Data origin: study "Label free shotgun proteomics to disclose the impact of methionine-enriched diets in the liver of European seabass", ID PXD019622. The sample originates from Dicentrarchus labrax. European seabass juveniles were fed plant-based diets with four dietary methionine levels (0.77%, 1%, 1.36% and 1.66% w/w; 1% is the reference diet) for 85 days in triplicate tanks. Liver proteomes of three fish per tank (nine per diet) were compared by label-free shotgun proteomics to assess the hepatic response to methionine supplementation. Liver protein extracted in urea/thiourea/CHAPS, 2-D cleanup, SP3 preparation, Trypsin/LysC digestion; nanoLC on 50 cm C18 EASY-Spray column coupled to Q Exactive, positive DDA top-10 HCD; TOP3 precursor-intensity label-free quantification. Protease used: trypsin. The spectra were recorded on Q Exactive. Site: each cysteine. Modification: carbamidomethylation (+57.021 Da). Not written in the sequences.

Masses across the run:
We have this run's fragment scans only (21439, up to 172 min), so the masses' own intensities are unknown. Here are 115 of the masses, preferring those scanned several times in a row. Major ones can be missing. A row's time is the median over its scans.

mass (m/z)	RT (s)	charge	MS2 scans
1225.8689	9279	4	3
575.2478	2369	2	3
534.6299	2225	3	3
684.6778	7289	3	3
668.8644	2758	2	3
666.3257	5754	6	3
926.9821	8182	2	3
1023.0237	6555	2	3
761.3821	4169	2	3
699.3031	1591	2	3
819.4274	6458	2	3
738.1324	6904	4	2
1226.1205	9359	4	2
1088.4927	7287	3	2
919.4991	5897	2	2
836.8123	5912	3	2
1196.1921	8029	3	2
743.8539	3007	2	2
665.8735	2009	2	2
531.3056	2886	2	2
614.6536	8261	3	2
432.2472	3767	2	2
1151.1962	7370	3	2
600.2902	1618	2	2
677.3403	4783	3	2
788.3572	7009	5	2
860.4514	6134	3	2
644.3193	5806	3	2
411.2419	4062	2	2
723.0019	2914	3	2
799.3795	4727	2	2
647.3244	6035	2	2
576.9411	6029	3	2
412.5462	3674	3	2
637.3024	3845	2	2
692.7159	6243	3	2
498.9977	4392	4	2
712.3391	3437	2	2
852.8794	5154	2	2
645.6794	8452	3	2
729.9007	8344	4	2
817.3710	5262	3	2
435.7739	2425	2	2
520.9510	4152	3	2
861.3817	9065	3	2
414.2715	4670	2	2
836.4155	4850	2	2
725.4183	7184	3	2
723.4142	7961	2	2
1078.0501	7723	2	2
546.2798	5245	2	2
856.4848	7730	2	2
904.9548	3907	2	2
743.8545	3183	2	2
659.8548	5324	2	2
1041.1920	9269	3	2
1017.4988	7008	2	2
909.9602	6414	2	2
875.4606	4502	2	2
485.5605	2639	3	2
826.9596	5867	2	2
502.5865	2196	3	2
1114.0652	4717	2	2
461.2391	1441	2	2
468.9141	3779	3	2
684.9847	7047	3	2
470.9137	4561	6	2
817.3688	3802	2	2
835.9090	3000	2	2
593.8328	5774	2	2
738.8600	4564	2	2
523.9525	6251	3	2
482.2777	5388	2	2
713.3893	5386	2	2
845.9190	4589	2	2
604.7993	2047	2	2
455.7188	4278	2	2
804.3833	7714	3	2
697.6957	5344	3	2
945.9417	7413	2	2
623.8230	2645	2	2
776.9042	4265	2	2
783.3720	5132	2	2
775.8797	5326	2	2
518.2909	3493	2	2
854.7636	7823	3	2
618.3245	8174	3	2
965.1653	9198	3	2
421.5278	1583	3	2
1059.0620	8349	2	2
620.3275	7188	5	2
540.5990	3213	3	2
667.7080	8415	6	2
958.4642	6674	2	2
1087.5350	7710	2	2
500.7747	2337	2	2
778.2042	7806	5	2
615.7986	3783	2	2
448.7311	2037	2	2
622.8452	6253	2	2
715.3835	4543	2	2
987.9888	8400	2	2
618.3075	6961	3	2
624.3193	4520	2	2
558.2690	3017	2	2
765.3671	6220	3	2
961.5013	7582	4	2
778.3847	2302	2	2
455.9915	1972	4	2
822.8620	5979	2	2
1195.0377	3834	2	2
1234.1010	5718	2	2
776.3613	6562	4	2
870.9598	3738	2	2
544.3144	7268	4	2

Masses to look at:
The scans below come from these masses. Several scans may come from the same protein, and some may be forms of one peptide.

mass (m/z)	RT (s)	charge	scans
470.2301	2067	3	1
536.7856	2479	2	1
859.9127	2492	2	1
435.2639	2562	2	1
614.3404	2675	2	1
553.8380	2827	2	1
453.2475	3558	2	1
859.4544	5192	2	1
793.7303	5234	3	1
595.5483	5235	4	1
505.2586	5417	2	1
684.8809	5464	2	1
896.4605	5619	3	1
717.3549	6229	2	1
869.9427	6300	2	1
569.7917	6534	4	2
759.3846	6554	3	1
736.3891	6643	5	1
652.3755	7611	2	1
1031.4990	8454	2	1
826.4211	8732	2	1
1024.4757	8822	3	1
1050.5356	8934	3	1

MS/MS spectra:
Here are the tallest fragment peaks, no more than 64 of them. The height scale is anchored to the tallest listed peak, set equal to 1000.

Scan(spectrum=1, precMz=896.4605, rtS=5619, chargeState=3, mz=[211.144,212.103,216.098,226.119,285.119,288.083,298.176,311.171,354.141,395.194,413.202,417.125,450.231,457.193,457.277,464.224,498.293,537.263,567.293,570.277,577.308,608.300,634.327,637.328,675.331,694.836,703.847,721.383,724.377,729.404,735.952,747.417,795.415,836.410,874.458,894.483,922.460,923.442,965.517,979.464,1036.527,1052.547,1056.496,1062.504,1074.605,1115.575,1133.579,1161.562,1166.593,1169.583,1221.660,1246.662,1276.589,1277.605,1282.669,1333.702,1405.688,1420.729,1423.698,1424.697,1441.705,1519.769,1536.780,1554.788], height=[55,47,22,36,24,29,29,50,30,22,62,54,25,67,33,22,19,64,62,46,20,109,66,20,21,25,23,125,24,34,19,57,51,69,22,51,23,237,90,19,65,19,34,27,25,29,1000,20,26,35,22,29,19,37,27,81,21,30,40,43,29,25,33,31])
Assigned peaks: int LP (211.144), int NT (216.098), int PQ (226.119), int SLP (298.176), int PISD (413.202), y4+ (450.231), int PQHT (464.224), y5+ (537.263), y11++ (567.293), int PQHTI (577.308), y6+ (608.300), b6+ (634.327), y7+ (721.383), int PQHTIF (724.377), b7-H2O+ (729.404), b7+ (747.417), y8+ (836.410), b17-NH3++ (874.458), b8+ (894.483), y9+ (923.442), b9+ (965.517), y10+ (1036.527), b10+ (1052.547), y11-H2O+ (1115.575), y11+ (1133.579), b11+ (1166.593), y12+ (1246.662), y13+ (1333.702), y14+ (1420.729), b14-H2O+ (1423.698), b14-H2O+ isotope (1424.697), b14+ (1441.705), b15-H2O+ (1536.780), b15+ (1554.788)
Candidates, best first:
- VAPQHTIFASNTSSLPISDIASSTSR | confident, 99%
Protein: Hydroxyacyl-coenzyme A dehydrogenase, mitochondrial (hadh, A0A8C4ENF5)

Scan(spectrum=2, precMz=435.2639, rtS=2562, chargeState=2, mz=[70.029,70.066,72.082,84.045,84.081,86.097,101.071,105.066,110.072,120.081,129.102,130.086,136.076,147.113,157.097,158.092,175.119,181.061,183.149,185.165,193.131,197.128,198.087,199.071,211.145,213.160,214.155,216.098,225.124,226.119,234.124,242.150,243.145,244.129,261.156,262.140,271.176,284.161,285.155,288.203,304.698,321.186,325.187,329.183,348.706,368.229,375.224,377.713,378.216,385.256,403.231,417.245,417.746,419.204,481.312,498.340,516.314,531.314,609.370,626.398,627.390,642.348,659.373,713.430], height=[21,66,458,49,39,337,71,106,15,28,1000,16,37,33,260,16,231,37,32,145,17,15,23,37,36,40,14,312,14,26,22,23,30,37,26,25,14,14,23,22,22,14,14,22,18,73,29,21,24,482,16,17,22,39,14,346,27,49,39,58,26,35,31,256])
Assigned peaks: immonium P (70.066), immonium V (72.082), immonium Q-NH3 (84.045), immonium L/I (86.097), immonium Q (101.071), a2+ (129.102), b2+ (157.097), y1-NH3+ (158.092), y1+ (175.119), int LP-CO (183.149), int SQ-H2O (198.087), int LP (211.145), int QL-CO (214.155), int SQ (216.098), b3-H2O+ (226.119), int QL (242.150), b3+ (244.129), y2-NH3+ (271.176), y2+ (288.203), int SQL (329.183), y6-NH3++ (348.706), y3-NH3+ (368.229), y3+ (385.256), y4-NH3+ (481.312), y4+ (498.340), y5-NH3+ (609.370), y5+ (626.398), y6+ (713.430)
Candidates, best first:
- GVSQLPLR | confident, 99%
Protein: Bifunctional purine biosynthesis protein ATIC (atic, A0A8C4HZM3)

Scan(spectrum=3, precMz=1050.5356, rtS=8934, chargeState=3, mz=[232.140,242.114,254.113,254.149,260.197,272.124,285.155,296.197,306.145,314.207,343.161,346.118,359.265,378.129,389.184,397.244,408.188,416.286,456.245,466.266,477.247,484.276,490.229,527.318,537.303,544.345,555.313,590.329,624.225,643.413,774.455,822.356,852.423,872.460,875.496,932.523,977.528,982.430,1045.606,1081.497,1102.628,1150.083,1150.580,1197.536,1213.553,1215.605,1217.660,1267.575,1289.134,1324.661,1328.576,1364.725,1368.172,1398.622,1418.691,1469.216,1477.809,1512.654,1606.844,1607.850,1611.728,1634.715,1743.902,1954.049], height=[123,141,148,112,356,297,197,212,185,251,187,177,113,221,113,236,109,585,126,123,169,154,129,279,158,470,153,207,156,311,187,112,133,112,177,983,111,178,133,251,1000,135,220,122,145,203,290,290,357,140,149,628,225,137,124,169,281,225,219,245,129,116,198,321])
Assigned peaks: y2+ (260.197), int VQG (285.155), b3-H2O+ (296.197), int SAF (306.145), b3+ (314.207), int DGIG (343.161), int CNA (346.118), y3+ (359.265), int GTMV (389.184), b4-H2O+ (397.244), y4+ (416.286), int PIHE (477.247), b5-H2O+ (484.276), y5-NH3+ (527.318), y5+ (544.345), b6-H2O+ (555.313), int PIHEI (590.329), y6+ (643.413), y7+ (774.455), y16++ (872.460), y8+ (875.496), y9+ (932.523), y18++ (977.528), y10+ (1045.606), y11+ (1102.628), y21++ (1150.083), y21++ isotope (1150.580), y22++ (1215.605), y12+ (1217.660), y23++ (1289.134), y24++ (1324.661), y13+ (1364.725), y25++ (1368.172), y26++ (1418.691), y27++ (1469.216), y14+ (1477.809), y15+ (1606.844), y15+ isotope (1607.850), y16+ (1743.902), y18+ (1954.049)
Candidates, best first:
- LVTTSAFMCNAPIHEIFDGIGTMVQGVLK | confident, 99%
Protein: Zgc:162944 (zgc:162944, A0A8P4FWI3)

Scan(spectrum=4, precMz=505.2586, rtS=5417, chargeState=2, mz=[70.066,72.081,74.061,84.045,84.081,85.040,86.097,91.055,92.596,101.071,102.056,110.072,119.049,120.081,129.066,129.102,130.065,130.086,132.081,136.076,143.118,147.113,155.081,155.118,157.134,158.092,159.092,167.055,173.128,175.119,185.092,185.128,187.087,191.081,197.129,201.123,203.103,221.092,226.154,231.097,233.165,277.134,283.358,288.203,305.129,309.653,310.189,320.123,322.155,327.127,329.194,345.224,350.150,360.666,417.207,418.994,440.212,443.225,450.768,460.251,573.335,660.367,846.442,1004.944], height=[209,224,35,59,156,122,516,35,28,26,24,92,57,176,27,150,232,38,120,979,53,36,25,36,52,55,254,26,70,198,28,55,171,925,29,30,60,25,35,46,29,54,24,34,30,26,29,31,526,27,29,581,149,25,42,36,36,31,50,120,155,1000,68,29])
Assigned peaks: immonium L/I (86.097), immonium Y (136.076), y1-NH3+ (158.092), immonium W (159.092), int SI-CO (173.128), y1+ (175.119), int SI (201.123), y2+ (288.203), a2+ (322.155), y3+ (345.224), b2+ (350.150), y4-NH3+ (443.225), y4+ (460.251), y5+ (573.335), y6+ (660.367), y7+ (846.442)
Candidates, best first:
- YWSIDGLR | confident, 99%
Protein: Vitamin K-dependent gamma-carboxylase (ggcx, A0A8C4GZB5)

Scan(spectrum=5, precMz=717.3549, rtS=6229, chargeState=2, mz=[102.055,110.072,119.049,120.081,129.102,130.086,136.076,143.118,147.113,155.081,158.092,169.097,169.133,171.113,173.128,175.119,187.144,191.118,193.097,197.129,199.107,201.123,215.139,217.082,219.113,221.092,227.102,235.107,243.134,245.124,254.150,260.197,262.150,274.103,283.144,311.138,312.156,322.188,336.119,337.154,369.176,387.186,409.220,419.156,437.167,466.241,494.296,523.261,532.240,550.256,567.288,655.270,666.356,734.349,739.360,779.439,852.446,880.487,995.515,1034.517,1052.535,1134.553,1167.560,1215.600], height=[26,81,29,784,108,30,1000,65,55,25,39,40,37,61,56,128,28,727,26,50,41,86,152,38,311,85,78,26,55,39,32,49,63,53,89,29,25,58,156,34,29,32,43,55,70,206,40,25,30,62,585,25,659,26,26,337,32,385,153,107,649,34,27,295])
Assigned peaks: immonium F (120.081), immonium Y (136.076), y1-NH3+ (158.092), int VT-CO (173.128), y1+ (175.119), int TL-CO (187.144), a2+ (191.118), int YG-CO (193.097), int TL-H2O (197.129), int VT (201.123), int TL (215.139), int DT (217.082), b2+ (219.113), int YG (221.092), int FS (235.107), y2-NH3+ (245.124), y2+ (262.150), int GDT (274.103), int FY-CO (283.144), int FY (311.138), int YGD (336.119), int GDTL (387.186), y3+ (409.220), int YGDT (437.167), y4+ (466.241), y5-NH3+ (550.256), y5+ (567.288), b6+ (655.270), y6+ (666.356), y7+ (779.439), y8+ (880.487), y9+ (995.515), y10-H2O+ (1034.517), y10+ (1052.535), y11+ (1215.600)
Candidates, best first:
- AFYGDTLVTGFSR | confident, 99%
Protein: Methylcrotonoyl-CoA carboxylase beta chain, mitochondrial (mccc2, A0A8C4H512)

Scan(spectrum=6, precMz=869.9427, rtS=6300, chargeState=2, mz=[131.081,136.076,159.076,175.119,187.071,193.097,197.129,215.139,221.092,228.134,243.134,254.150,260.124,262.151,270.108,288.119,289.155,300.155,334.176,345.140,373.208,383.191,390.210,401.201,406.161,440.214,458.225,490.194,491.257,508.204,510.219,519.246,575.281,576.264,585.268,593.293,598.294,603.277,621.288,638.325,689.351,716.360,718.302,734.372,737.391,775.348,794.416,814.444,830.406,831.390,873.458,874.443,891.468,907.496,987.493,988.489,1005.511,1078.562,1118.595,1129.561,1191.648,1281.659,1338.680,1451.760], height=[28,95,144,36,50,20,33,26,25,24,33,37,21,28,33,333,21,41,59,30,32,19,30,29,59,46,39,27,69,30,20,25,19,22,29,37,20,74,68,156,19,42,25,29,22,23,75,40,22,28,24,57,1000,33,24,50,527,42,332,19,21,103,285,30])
Assigned peaks: a2+ (131.081), immonium Y (136.076), b2+ (159.076), y1+ (175.119), int GE (187.071), int GY-CO (193.097), int EI-CO (215.139), int GY (221.092), int LN (228.134), int EI (243.134), int PGV (254.150), a3+ (260.124), y2+ (262.151), b3-H2O+ (270.108), b3+ (288.119), int GEI (300.155), int IGY (334.176), a4+ (373.208), b4-H2O+ (383.191), y3+ (390.210), b4+ (401.201), b5-H2O+ (440.214), b5+ (458.225), y4+ (491.257), a6+ (593.293), b6-H2O+ (603.277), b6+ (621.288), y5+ (638.325), b7-H2O+ (716.360), b7+ (734.372), y6+ (737.391), y7+ (794.416), b8-H2O+ (830.406), b8-NH3+ (831.390), y8-H2O+ (873.458), y8-NH3+ (874.443), y8+ (891.468), y9-H2O+ (987.493), y9-NH3+ (988.489), y9+ (1005.511), y10+ (1118.595), y11+ (1281.659), y12+ (1338.680), y13+ (1451.760)
Candidates, best first:
- TGEIGYLNPGVFTQSR | confident, 99%
Protein: Vitamin K-dependent gamma-carboxylase (ggcx, A0A8C4GZB5)

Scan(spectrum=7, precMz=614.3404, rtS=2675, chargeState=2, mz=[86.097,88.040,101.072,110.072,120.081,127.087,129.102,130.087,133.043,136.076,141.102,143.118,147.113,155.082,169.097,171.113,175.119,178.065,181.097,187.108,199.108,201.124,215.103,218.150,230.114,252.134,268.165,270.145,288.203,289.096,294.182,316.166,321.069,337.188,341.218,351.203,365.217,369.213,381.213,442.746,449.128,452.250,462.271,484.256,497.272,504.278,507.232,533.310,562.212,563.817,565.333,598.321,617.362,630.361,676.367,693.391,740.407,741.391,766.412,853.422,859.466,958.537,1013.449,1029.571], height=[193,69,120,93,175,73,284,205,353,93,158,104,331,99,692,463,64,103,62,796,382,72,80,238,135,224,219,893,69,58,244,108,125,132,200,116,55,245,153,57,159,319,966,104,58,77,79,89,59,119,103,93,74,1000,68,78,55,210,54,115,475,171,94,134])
Assigned peaks: immonium Q (101.072), immonium F (120.081), y1-H2O+ (129.102), y1-NH3+ (130.087), int PA-CO (141.102), y1+ (147.113), int PA (169.097), a2+ (171.113), b2-H2O+ (181.097), b2+ (199.108), int VT (201.124), int TQ (230.114), b3-H2O+ (252.134), int PAV (268.165), b3+ (270.145), y2+ (294.182), int PAF (316.166), int PAPA (337.188), a4+ (341.218), b4-H2O+ (351.203), y3+ (365.217), b4+ (369.213), b5-H2O+ (452.250), y4+ (462.271), int PAPAF (484.256), int PAVTQ (497.272), y5+ (533.310), y11++ (563.817), b6+ (598.321), y6+ (630.361), y7-NH3+ (741.391), b8+ (766.412), y8+ (859.466), y9+ (958.537), y10+ (1029.571)
Candidates, best first:
- TPAVTQPAPAFK | confident, 99%
Protein: Thioredoxin-dependent peroxide reductase, mitochondrial (A0A8C4GLM6)

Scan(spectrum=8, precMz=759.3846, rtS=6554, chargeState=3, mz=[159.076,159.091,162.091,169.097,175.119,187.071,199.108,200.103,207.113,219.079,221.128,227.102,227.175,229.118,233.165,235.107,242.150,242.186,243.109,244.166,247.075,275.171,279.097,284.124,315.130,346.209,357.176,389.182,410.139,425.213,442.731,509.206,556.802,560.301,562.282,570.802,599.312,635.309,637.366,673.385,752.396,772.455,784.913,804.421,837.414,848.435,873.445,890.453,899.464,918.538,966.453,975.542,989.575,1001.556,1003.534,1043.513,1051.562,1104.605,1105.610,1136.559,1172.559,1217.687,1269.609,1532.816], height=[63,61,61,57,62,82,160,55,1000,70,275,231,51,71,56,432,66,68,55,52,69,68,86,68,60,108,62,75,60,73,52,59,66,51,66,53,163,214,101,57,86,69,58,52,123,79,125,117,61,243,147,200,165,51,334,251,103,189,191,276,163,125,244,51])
Assigned peaks: immonium W (159.091), y3+ (275.171), y4+ (346.209), y6+ (562.282), b9++ (570.802), b10++ (599.312), y16-H2O++ (784.913), y9+ (837.414), b7+ (890.453), y10+ (966.453), a8+ (975.542), b8+ (1003.534), y12+ (1136.559)
Candidates, best first:
- WRYPSLSLHGIEGAFSEAGAK | fairly confident, 90%
Protein: Cytosolic non-specific dipeptidase (cndp2, A0A8C4EXP8)

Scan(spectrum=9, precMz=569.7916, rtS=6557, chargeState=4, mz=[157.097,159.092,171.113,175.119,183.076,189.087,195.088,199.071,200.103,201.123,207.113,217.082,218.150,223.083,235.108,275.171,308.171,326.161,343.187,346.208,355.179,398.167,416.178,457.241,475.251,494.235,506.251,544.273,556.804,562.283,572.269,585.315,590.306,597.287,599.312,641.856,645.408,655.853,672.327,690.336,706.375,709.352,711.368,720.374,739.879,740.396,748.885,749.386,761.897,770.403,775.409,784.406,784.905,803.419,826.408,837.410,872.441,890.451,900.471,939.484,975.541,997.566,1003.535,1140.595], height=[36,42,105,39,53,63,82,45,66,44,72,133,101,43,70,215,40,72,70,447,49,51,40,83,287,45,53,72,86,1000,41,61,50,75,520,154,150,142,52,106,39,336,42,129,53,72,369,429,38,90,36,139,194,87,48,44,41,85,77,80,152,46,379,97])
The same neutral mass as scan 8, in a different charge state and at about the same time. Recurring here: that scan's b7+, b8+, b10++, y3+, y4+, y6+ and y9+.
Assigned peaks: immonium W (159.092), int GI (171.113), int SE-CO (189.087), int HG (195.088), int SE-H2O (199.071), int AGA (200.103), y2-NH3+ (201.123), int FS-CO (207.113), int SE (217.082), y2+ (218.150), int FS (235.108), y3+ (275.171), int LHG (308.171), b2-NH3+ (326.161), b2+ (343.187), y4+ (346.208), y7++ (355.179), y5-H2O+ (457.241), y5+ (475.251), b3+ (506.251), y6-H2O+ (544.273), y6+ (562.283), b10-H2O++ (590.306), b10++ (599.312), b11++ (655.853), b5-H2O+ (672.327), b5+ (690.336), y7+ (709.352), b12-H2O++ (711.368), b12++ (720.374), b13-H2O++ (739.879), b13++ (748.885), b13++ isotope (749.386), b14++ (784.406), y16-H2O++ (784.905), b6+ (803.419), y9+ (837.410), b7-H2O+ (872.441), b7+ (890.451), a8+ (975.541), b8+ (1003.535), b9+ (1140.595)
Candidates, best first:
- WRYPSLSLHGIEGAFSEAGAK | confident, 99%
Protein: Cytosolic non-specific dipeptidase (cndp2, A0A8C4EXP8)

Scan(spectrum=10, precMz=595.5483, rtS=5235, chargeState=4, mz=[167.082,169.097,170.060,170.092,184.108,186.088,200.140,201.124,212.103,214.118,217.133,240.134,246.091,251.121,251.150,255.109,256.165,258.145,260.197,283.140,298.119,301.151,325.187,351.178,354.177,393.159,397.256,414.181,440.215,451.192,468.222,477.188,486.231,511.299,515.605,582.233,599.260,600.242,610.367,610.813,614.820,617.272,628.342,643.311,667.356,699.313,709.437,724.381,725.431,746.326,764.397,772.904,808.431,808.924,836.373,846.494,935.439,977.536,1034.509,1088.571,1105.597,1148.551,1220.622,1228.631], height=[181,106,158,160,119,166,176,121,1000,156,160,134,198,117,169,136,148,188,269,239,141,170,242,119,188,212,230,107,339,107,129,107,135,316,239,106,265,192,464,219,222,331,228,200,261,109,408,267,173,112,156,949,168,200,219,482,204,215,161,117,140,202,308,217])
Assigned peaks: int AP (169.097), int PN-CO (184.108), b3+ (186.088), int PN (212.103), int VN (214.118), int ASV-H2O (240.134), int NM (246.091), int HL (251.150), b4-H2O+ (255.109), int ASV (258.145), y2+ (260.197), int APN (283.140), int SVN (301.151), int PNI (325.187), int VNH (351.178), b5-H2O+ (354.177), int NMF (393.159), y3+ (397.256), int PNID (440.215), b6-H2O+ (468.222), b6+ (486.231), y4+ (511.299), y13+++ (515.605), b7-H2O+ (599.260), b7-NH3+ (600.242), y5+ (610.367), y10++ (610.813), b7+ (617.272), y11++ (667.356), int PNIDQM (699.313), y6+ (709.437), y12++ (724.381), b8-H2O+ (746.326), y13-NH3++ (764.397), y13++ (772.904), y7+ (846.494), y8+ (977.536), y9-NH3+ (1088.571), y9+ (1105.597), y10+ (1220.622)
Candidates, best first:
- GGASVNMFAPNIDQMHVVNHLK | confident, 99%
Protein: Zgc:162944 (zgc:162944, A0A8P4FWI3)

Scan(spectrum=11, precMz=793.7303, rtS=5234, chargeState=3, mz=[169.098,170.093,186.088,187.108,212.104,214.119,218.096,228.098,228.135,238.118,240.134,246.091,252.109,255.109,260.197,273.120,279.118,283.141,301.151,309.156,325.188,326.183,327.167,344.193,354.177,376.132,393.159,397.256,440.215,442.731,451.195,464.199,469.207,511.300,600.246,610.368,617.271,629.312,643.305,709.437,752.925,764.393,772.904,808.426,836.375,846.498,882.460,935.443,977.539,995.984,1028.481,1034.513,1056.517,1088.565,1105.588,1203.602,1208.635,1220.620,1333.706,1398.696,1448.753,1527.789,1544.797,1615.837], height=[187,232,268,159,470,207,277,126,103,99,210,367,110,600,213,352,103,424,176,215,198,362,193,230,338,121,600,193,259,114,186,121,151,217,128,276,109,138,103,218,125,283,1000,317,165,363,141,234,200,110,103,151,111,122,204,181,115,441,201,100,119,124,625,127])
The same neutral mass as scan 10, at another charge and at about the same time. Recurring here: scan 10's y4+, y5+, y6+, y7+, y8+, y9+, y10+ and y13++.
Assigned peaks: int AP (169.098), b3+ (186.088), int SV (187.108), int PN (212.104), int VN (214.119), int NM-CO (218.096), int NI (228.135), int NM (246.091), int NH (252.109), b4-H2O+ (255.109), y2+ (260.197), b4+ (273.120), int MF (279.118), int APN (283.141), int SVN (301.151), int PNI (325.188), b5-H2O+ (354.177), int NMF (393.159), y3+ (397.256), int PNID (440.215), int NMFA (464.199), b6-NH3+ (469.207), y4+ (511.300), b7-NH3+ (600.246), y5+ (610.368), b7+ (617.271), y6+ (709.437), y13-NH3++ (764.393), y13++ (772.904), y14++ (808.426), y7+ (846.498), y8+ (977.539), y17-NH3++ (995.984), y9-NH3+ (1088.565), y9+ (1105.588), y10-NH3+ (1203.602), y10+ (1220.620), y11+ (1333.706), y13-NH3+ (1527.789), y13+ (1544.797), y14+ (1615.837)
Candidates, best first:
- GGASVNMFAPNIDQMHVVNHLK | confident, 99%
Protein: Zgc:162944 (zgc:162944, A0A8P4FWI3)

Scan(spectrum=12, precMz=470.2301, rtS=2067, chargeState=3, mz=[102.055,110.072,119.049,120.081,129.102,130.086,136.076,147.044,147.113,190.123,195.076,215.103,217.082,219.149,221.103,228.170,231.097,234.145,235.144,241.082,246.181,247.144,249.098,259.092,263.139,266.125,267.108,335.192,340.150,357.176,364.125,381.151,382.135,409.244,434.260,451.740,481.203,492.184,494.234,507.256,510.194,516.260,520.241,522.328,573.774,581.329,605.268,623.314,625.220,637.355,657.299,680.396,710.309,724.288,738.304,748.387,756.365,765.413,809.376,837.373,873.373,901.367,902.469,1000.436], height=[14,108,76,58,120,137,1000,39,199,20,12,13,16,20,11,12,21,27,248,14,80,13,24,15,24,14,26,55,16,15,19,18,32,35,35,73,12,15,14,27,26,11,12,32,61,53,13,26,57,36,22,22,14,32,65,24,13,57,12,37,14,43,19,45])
Assigned peaks: immonium E (102.055), immonium H (110.072), y1-H2O+ (129.102), y1-NH3+ (130.086), immonium Y (136.076), y1+ (147.113), int VD (215.103), y2-H2O+ (228.170), a2+ (235.144), y2+ (246.181), int EH-H2O (249.098), b2+ (263.139), int HQ (266.125), int EH (267.108), int QDL (357.176), int DEH-H2O (364.125), int HQD (381.151), int DEH (382.135), y3+ (409.244), y7++ (451.740), int VDEH (481.203), int HQDL (494.234), y8-H2O++ (507.256), int DEHQ (510.194), y8++ (516.260), int QDLY (520.241), y4+ (522.328), y9++ (573.774), y10++ (623.314), y5+ (637.355), y6-NH3+ (748.387), y6+ (765.413), y7+ (902.469), b8+ (1000.436)
Candidates, best first:
- YVDEHQDLYVK | confident, 99%
Protein: Cytosolic non-specific dipeptidase (cndp2, A0A8C4EXP8)

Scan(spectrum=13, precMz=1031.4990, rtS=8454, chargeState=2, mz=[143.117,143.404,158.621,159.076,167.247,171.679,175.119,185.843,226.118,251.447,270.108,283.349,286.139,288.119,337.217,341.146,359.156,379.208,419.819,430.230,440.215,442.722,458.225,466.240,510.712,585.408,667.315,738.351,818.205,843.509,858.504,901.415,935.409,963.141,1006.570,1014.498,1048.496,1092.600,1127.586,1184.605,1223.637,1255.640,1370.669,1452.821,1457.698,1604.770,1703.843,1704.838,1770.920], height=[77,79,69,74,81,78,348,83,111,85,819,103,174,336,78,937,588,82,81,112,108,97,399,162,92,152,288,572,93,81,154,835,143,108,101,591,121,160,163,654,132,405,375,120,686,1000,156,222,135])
Assigned peaks: a2+ (159.076), y1+ (175.119), b3-H2O+ (270.108), b3+ (288.119), b4-H2O+ (341.146), b4+ (359.156), y3+ (379.208), a5+ (430.230), b5-H2O+ (440.215), b5+ (458.225), y4+ (466.240), y6+ (667.315), y7+ (738.351), y8+ (901.415), b10+ (935.409), y9+ (1014.498), b11+ (1048.496), y10+ (1127.586), y11+ (1184.605), y12+ (1255.640), y13+ (1370.669), y14+ (1457.698), y15+ (1604.770), y16+ (1703.843), y16+ isotope (1704.838)
Candidates, best first:
- DATAVFSDAGLLYASNSGFR | confident, 99%
Protein: Complement component c3b, tandem duplicate 1 (LOC127354096, A0A8C4GSL5)

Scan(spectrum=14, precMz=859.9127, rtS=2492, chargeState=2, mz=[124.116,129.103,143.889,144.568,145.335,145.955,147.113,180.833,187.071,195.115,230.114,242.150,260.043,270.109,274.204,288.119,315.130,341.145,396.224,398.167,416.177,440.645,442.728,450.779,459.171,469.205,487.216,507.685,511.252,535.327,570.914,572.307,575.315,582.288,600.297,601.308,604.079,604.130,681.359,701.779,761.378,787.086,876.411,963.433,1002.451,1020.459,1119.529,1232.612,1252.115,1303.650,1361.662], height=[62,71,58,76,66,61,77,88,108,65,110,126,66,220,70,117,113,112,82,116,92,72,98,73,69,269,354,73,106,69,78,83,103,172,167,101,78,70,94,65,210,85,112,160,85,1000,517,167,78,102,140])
Assigned peaks: y1-H2O+ (129.103), y1+ (147.113), b2+ (187.071), int QT (230.114), int GAL (242.150), b3-H2O+ (270.109), b3+ (288.119), int GEQ (315.130), b4-H2O+ (341.145), b5-H2O+ (398.167), b5+ (416.177), b6-H2O+ (469.205), b6+ (487.216), a7+ (572.307), y5+ (575.315), b7-H2O+ (582.288), b7+ (600.297), b8-H2O+ (681.359), y7+ (761.378), y8+ (876.411), y9+ (963.433), y10-H2O+ (1002.451), y10+ (1020.459), y11+ (1119.529), y12+ (1232.612), y13+ (1303.650)
Candidates, best first:
- DATAGALVGSDGEQQTAK | confident, 99%
Protein: Vitamin K-dependent gamma-carboxylase (ggcx, A0A8C4GZB5)

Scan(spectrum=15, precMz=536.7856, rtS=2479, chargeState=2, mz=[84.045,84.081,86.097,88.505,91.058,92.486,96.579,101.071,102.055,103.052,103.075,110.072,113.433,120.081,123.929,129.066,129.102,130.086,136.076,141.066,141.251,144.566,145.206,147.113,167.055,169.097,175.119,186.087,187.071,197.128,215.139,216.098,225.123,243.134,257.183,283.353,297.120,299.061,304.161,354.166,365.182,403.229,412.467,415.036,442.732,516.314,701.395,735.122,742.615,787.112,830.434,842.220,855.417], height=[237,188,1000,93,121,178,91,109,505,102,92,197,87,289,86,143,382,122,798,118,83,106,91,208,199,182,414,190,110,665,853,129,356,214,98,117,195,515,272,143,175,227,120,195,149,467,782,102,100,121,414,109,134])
Assigned peaks: immonium E-H2O (84.045), immonium L/I (86.097), immonium Q (101.071), a1+ (102.055), y1+ (175.119), int GQ (186.087), int EG (187.071), a2+ (215.139), b2-H2O+ (225.123), b2+ (243.134), y2+ (304.161), b3-H2O+ (354.166), y3+ (403.229), y4+ (516.314), y6+ (701.395), y7+ (830.434)
Candidates, best first:
- ELEGQLVER | confident, 99%
Protein: Coiled-coil domain-containing protein 127 (LOC127366899, A0A8P4K1R3)

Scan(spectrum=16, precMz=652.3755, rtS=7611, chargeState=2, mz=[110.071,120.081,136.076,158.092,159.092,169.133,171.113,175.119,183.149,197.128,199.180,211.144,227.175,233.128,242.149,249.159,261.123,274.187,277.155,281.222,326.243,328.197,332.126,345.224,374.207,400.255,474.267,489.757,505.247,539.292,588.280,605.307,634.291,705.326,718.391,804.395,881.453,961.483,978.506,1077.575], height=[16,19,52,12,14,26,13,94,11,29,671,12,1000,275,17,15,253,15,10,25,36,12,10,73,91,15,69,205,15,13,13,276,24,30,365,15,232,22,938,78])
Assigned peaks: immonium Y (136.076), y1-NH3+ (158.092), int VP-CO (169.133), int AV (171.113), y1+ (175.119), int VP (197.128), a2+ (199.180), b2+ (227.175), int PY-CO (233.128), int YI-CO (249.159), int PY (261.123), y2+ (274.187), int YI (277.155), b3+ (326.243), y3-NH3+ (328.197), int MEA (332.126), y3+ (345.224), int PYI (374.207), y4+ (474.267), y8++ (489.757), int PYIM (505.247), y9++ (539.292), y5-NH3+ (588.280), y5+ (605.307), int PYIME (634.291), int PYIMEA (705.326), y6+ (718.391), y7+ (881.453), y8-NH3+ (961.483), y8+ (978.506), y9+ (1077.575)
Candidates, best first:
- LLVPYIMEAVR | confident, 99%
Protein: Hydroxyacyl-coenzyme A dehydrogenase, mitochondrial (hadh, A0A8C4ENF5)

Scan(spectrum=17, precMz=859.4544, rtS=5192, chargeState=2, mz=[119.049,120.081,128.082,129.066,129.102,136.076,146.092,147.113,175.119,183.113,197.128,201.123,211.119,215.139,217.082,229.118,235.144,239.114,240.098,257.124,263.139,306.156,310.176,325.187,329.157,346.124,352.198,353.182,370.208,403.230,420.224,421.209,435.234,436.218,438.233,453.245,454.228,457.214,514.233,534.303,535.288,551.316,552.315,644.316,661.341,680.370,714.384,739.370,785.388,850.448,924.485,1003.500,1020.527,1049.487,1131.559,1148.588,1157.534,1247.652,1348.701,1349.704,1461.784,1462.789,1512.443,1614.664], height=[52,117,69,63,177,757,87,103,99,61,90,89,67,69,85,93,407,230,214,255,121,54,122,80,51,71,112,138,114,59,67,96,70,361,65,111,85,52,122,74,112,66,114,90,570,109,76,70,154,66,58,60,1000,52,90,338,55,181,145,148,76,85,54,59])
Assigned peaks: immonium F (120.081), immonium Y (136.076), y1+ (175.119), int TV-H2O (183.113), int VP (197.128), int TV (201.123), int IT (215.139), int YV-CO (235.144), b2-H2O+ (239.114), b2-NH3+ (240.098), b2+ (257.124), int YV (263.139), int VQP (325.187), b3-H2O+ (352.198), b3-NH3+ (353.182), b3+ (370.208), b4-H2O+ (453.245), b4-NH3+ (454.228), b5-H2O+ (552.315), y5-NH3+ (644.316), y5+ (661.341), b6-H2O+ (680.370), precursor-H2O++ (850.448), y8-NH3+ (1003.500), y8+ (1020.527), y9-NH3+ (1131.559), y9+ (1148.588), y10+ (1247.652), y11+ (1348.701), y11+ isotope (1349.704), y12+ (1461.784), y12+ isotope (1462.789)
Candidates, best first:
- QQITVQPYVPFNQR | confident, 99%
Protein: Complement component c3b, tandem duplicate 1 (LOC127354096, A0A8C4GSL5)

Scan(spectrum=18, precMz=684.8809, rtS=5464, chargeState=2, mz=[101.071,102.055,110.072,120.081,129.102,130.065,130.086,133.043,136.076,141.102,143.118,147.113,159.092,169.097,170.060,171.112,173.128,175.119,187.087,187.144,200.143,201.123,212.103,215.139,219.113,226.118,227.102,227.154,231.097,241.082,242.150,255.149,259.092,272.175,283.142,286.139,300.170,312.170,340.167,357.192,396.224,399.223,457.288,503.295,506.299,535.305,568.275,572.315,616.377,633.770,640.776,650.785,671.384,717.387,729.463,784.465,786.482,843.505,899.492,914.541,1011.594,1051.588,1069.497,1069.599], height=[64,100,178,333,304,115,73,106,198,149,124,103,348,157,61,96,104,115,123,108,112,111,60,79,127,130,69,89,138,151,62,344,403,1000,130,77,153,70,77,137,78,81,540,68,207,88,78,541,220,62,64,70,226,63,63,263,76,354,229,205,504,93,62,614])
Assigned peaks: a1+ (102.055), y1+ (175.119), int PAG (226.118), a2+ (231.097), b2-H2O+ (241.082), b2+ (259.092), int PAGG (283.142), int PAGGI (396.224), y5+ (503.295), y11++ (506.299), y6+ (616.377), y7+ (729.463), y8+ (786.482), y9+ (843.505), y10+ (914.541), y11+ (1011.594)
Candidates, best first:
- EEVPAGGILTGIGR | confident, 99%
Protein: Methylcrotonoyl-CoA carboxylase beta chain, mitochondrial (mccc2, A0A8C4H512)

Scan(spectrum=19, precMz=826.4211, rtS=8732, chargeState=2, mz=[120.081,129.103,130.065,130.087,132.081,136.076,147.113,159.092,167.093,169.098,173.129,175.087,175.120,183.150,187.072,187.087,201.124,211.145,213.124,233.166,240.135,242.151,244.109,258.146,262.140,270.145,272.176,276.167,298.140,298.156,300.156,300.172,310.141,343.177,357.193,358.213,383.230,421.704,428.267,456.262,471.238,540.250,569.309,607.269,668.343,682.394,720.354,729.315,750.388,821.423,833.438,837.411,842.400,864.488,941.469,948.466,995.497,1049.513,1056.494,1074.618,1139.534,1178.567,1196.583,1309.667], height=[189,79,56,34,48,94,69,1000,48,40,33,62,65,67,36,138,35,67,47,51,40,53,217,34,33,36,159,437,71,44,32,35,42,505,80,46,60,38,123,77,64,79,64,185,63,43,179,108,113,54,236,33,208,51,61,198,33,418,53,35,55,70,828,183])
Assigned peaks: immonium F (120.081), a2+ (129.103), immonium W (159.092), int LS-CO (173.129), y1+ (175.120), int LS (201.124), int GW (244.109), int WI-CO (272.176), y2+ (276.167), int WI (300.172), b3+ (343.177), int GWI (357.193), a4+ (428.267), b4+ (456.262), y5+ (607.269), y6+ (720.354), y7+ (833.438), y8+ (948.466), y9+ (1049.513), y10-H2O+ (1178.567), y10+ (1196.583), y11+ (1309.667)
Candidates, best first:
- VGWIFTDLLSEDTR | confident, 99%
Protein: Nuclear protein localization protein 4 homolog (nploc4, A0A8P4G364)

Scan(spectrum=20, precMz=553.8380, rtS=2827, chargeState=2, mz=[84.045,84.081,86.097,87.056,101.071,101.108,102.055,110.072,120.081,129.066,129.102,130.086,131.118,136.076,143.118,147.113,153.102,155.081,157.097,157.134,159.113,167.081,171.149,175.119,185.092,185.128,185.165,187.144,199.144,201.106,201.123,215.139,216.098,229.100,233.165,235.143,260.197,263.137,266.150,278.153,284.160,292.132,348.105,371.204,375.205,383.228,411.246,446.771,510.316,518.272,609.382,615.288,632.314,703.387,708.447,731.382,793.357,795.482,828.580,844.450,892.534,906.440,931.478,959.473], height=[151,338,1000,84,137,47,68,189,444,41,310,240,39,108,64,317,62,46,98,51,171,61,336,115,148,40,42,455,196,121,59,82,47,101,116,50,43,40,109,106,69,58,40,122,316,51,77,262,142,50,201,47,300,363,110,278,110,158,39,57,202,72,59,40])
Assigned peaks: immonium L/I (86.097), immonium H (110.072), y1+ (175.119), a2+ (187.144), b2+ (215.139), int PSV-H2O (266.150), int PSV (284.160), int PSVV (383.228), y3+ (411.246), y8++ (446.771), y4+ (510.316), y5+ (609.382), y6+ (708.447), y7+ (795.482), y8+ (892.534)
Candidates, best first:
- TLPSVVVHVR | confident, 99%
Protein: RRM domain-containing protein (LOC127362630, A0A8C4HJU4)

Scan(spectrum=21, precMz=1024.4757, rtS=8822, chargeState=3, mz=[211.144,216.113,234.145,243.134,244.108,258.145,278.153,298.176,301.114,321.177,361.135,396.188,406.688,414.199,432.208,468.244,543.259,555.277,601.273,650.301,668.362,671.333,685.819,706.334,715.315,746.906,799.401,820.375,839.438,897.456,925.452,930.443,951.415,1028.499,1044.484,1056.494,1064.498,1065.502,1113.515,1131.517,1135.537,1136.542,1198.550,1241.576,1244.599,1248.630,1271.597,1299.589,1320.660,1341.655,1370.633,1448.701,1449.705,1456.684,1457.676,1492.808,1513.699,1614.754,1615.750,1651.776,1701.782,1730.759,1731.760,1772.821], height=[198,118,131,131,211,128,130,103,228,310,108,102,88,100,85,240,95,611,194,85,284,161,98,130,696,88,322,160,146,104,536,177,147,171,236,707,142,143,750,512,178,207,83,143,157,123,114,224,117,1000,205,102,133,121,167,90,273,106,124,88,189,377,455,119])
Assigned peaks: y2+ (278.153), b4-H2O+ (301.114), b5-H2O+ (414.199), b5+ (432.208), y5+ (706.334), y6+ (820.375), y7+ (951.415), y8+ (1064.498), y8+ isotope (1065.502), y9+ (1135.537), y9+ isotope (1136.542), y10+ (1248.630), y12+ (1448.701), y12+ isotope (1449.705)
Candidates, best first:
- SSSGLLEWESIN[Deamidated]DAMEALALMNHYQMK selected as M+2 | fairly confident, 85%
- none of these | doubtful, 15%
Protein: a variant or close relative of RRM domain-containing protein (LOC127362630, A0A8C4HJU4)

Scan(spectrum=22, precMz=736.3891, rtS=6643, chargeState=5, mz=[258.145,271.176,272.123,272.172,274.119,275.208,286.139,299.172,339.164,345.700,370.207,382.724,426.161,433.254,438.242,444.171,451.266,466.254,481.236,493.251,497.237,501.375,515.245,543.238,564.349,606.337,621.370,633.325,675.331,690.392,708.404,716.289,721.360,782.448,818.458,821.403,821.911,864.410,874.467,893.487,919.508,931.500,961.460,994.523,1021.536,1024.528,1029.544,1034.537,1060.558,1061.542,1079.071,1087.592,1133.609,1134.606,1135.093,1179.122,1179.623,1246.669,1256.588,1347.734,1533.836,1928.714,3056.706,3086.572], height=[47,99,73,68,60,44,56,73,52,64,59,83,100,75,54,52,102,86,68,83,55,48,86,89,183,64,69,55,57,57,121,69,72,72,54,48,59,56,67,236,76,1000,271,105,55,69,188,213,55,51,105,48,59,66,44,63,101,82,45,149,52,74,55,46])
Assigned peaks: int IGS (258.145), y2+ (275.208), int AQV (299.172), b7-H2O++ (345.700), int GIAQ (370.207), b4-H2O+ (433.254), b9-H2O++ (438.242), b4+ (451.266), y4+ (501.375), b5+ (564.349), b6+ (621.370), b7-H2O+ (690.392), b7+ (708.404), y7+ (818.458), b9+ (893.487), y8+ (919.508), b10+ (1024.528), y20++ (1029.544), y9+ (1034.537), y21++ (1079.071), y10+ (1133.609), y10+ isotope (1134.606), y12+ (1347.734), y14+ (1533.836)
Candidates, best first:
- HVTIIGSGQMGAGIAQVAASTGHSVTLVDTSDDILKK | fairly confident, 90%
Protein: Hydroxyacyl-coenzyme A dehydrogenase, mitochondrial (hadh, A0A8C4ENF5)
Probable second peptide in the scan: GEVAYIDGQVLVPPGYGEDVK [z=3] - b3+ (286.139), b6+ (633.325), y8+ (864.410), y9+ (961.460)

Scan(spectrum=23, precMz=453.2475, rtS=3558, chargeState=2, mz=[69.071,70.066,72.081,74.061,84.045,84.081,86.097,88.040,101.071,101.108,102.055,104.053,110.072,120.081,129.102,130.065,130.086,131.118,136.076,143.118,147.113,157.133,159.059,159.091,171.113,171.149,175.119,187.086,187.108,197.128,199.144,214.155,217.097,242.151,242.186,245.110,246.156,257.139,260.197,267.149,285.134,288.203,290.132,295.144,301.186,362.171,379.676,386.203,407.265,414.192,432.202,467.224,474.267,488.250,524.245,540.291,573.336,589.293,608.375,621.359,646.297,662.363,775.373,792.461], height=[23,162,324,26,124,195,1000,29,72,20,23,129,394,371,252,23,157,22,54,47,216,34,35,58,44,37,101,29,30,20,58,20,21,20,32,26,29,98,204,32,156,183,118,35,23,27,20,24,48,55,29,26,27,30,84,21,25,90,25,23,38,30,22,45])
Assigned peaks: immonium V (72.081), immonium K-NH3 (84.081), immonium L/I (86.097), immonium D (88.040), immonium K (101.108), immonium H (110.072), immonium F (120.081), y1-H2O+ (129.102), y1-NH3+ (130.086), y1+ (147.113), y2-H2O+ (242.186), a2+ (257.139), y2+ (260.197), int FF-CO (267.149), b2+ (285.134), int FF (295.144), int FVD (362.171), b3-H2O+ (414.192), b3+ (432.202), y5+ (621.359), b5+ (646.297)
Candidates, best first:
- HFFVDLK | fairly confident, 95%
Protein: Complement component c3b, tandem duplicate 1 (LOC127354096, A0A8C4GSL5)

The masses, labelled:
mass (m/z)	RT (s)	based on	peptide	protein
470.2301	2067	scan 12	YVDEHQDLYVK	cndp2
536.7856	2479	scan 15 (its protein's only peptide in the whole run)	ELEGQLVER	Coiled-coil domain-containing protein 127 (A0A8P4K1R3) (rests on one peptide)
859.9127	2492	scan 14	DATAGALVGSDGEQQTAK	ggcx
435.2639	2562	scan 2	GVSQLPLR	atic
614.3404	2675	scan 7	TPAVTQPAPAFK	Thioredoxin-dependent peroxide reductase, mitochondrial (A0A8C4GLM6)
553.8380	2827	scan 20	TLPSVVVHVR	RRM domain-containing protein (A0A8C4HJU4)
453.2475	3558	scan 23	HFFVDLK	Complement component c3b, tandem duplicate 1 (A0A8C4GSL5)
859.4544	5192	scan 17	QQITVQPYVPFNQR	Complement component c3b, tandem duplicate 1 (A0A8C4GSL5)
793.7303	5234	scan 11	GGASVNMFAPNIDQMHVVNHLK	Zgc:162944 (A0A8P4FWI3)
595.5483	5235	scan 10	GGASVNMFAPNIDQMHVVNHLK	Zgc:162944 (A0A8P4FWI3)
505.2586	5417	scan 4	YWSIDGLR	ggcx
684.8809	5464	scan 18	EEVPAGGILTGIGR	mccc2
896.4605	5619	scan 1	VAPQHTIFASNTSSLPISDIASSTSR	hadh
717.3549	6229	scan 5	AFYGDTLVTGFSR	mccc2
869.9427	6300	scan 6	TGEIGYLNPGVFTQSR	ggcx
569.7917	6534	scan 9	WRYPSLSLHGIEGAFSEAGAK	cndp2
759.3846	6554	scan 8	WRYPSLSLHGIEGAFSEAGAK	cndp2
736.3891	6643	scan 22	HVTIIGSGQMGAGIAQVAASTGHSVTLVDTSDDILKK	hadh
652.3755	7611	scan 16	LLVPYIMEAVR	hadh
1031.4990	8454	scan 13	DATAVFSDAGLLYASNSGFR	Complement component c3b, tandem duplicate 1 (A0A8C4GSL5)
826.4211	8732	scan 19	VGWIFTDLLSEDTR	nploc4
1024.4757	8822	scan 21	SSSGLLEWESIN[Deamidated]DAMEALALMNHYQMK selected as M+2	a variant or close relative of RRM domain-containing protein (A0A8C4HJU4)
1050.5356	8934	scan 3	LVTTSAFMCNAPIHEIFDGIGTMVQGVLK	Zgc:162944 (A0A8P4FWI3)

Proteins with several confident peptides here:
- Scans 1, 16 and 22: 3 peptides of Hydroxyacyl-coenzyme A dehydrogenase, mitochondrial (hadh, A0A8C4ENF5). These scans cover residues 24-60, 132-157 and 217-227 of its 314 residues.
- Scans 3, 10 and 11: 2 peptides of Zgc:162944 (zgc:162944, A0A8P4FWI3). These scans cover residues 62-83 and 223-251 of its 253 residues.
- Scans 4, 6 and 14: 3 peptides of Vitamin K-dependent gamma-carboxylase (ggcx, A0A8C4GZB5). These scans cover residues 5-22, 183-190 and 436-451 of its 763 residues.
- Scans 5 and 18: 2 peptides of Methylcrotonoyl-CoA carboxylase beta chain, mitochondrial (mccc2, A0A8C4H512). These scans cover residues 113-126 and 350-362 of its 564 residues.
- Scans 8, 9 and 12: 2 peptides of Cytosolic non-specific dipeptidase (cndp2, A0A8C4EXP8). These scans cover residues 10-20 and 309-329 of its 469 residues.
- Scans 13, 17 and 23: 3 peptides of Complement component c3b, tandem duplicate 1 (LOC127354096, A0A8C4GSL5). These scans cover residues 463-476, 657-676 and 947-953 of its 1784 residues.
- Scans 20 and 21: 2 peptides of RRM domain-containing protein (LOC127362630, A0A8C4HJU4) or of its close relatives.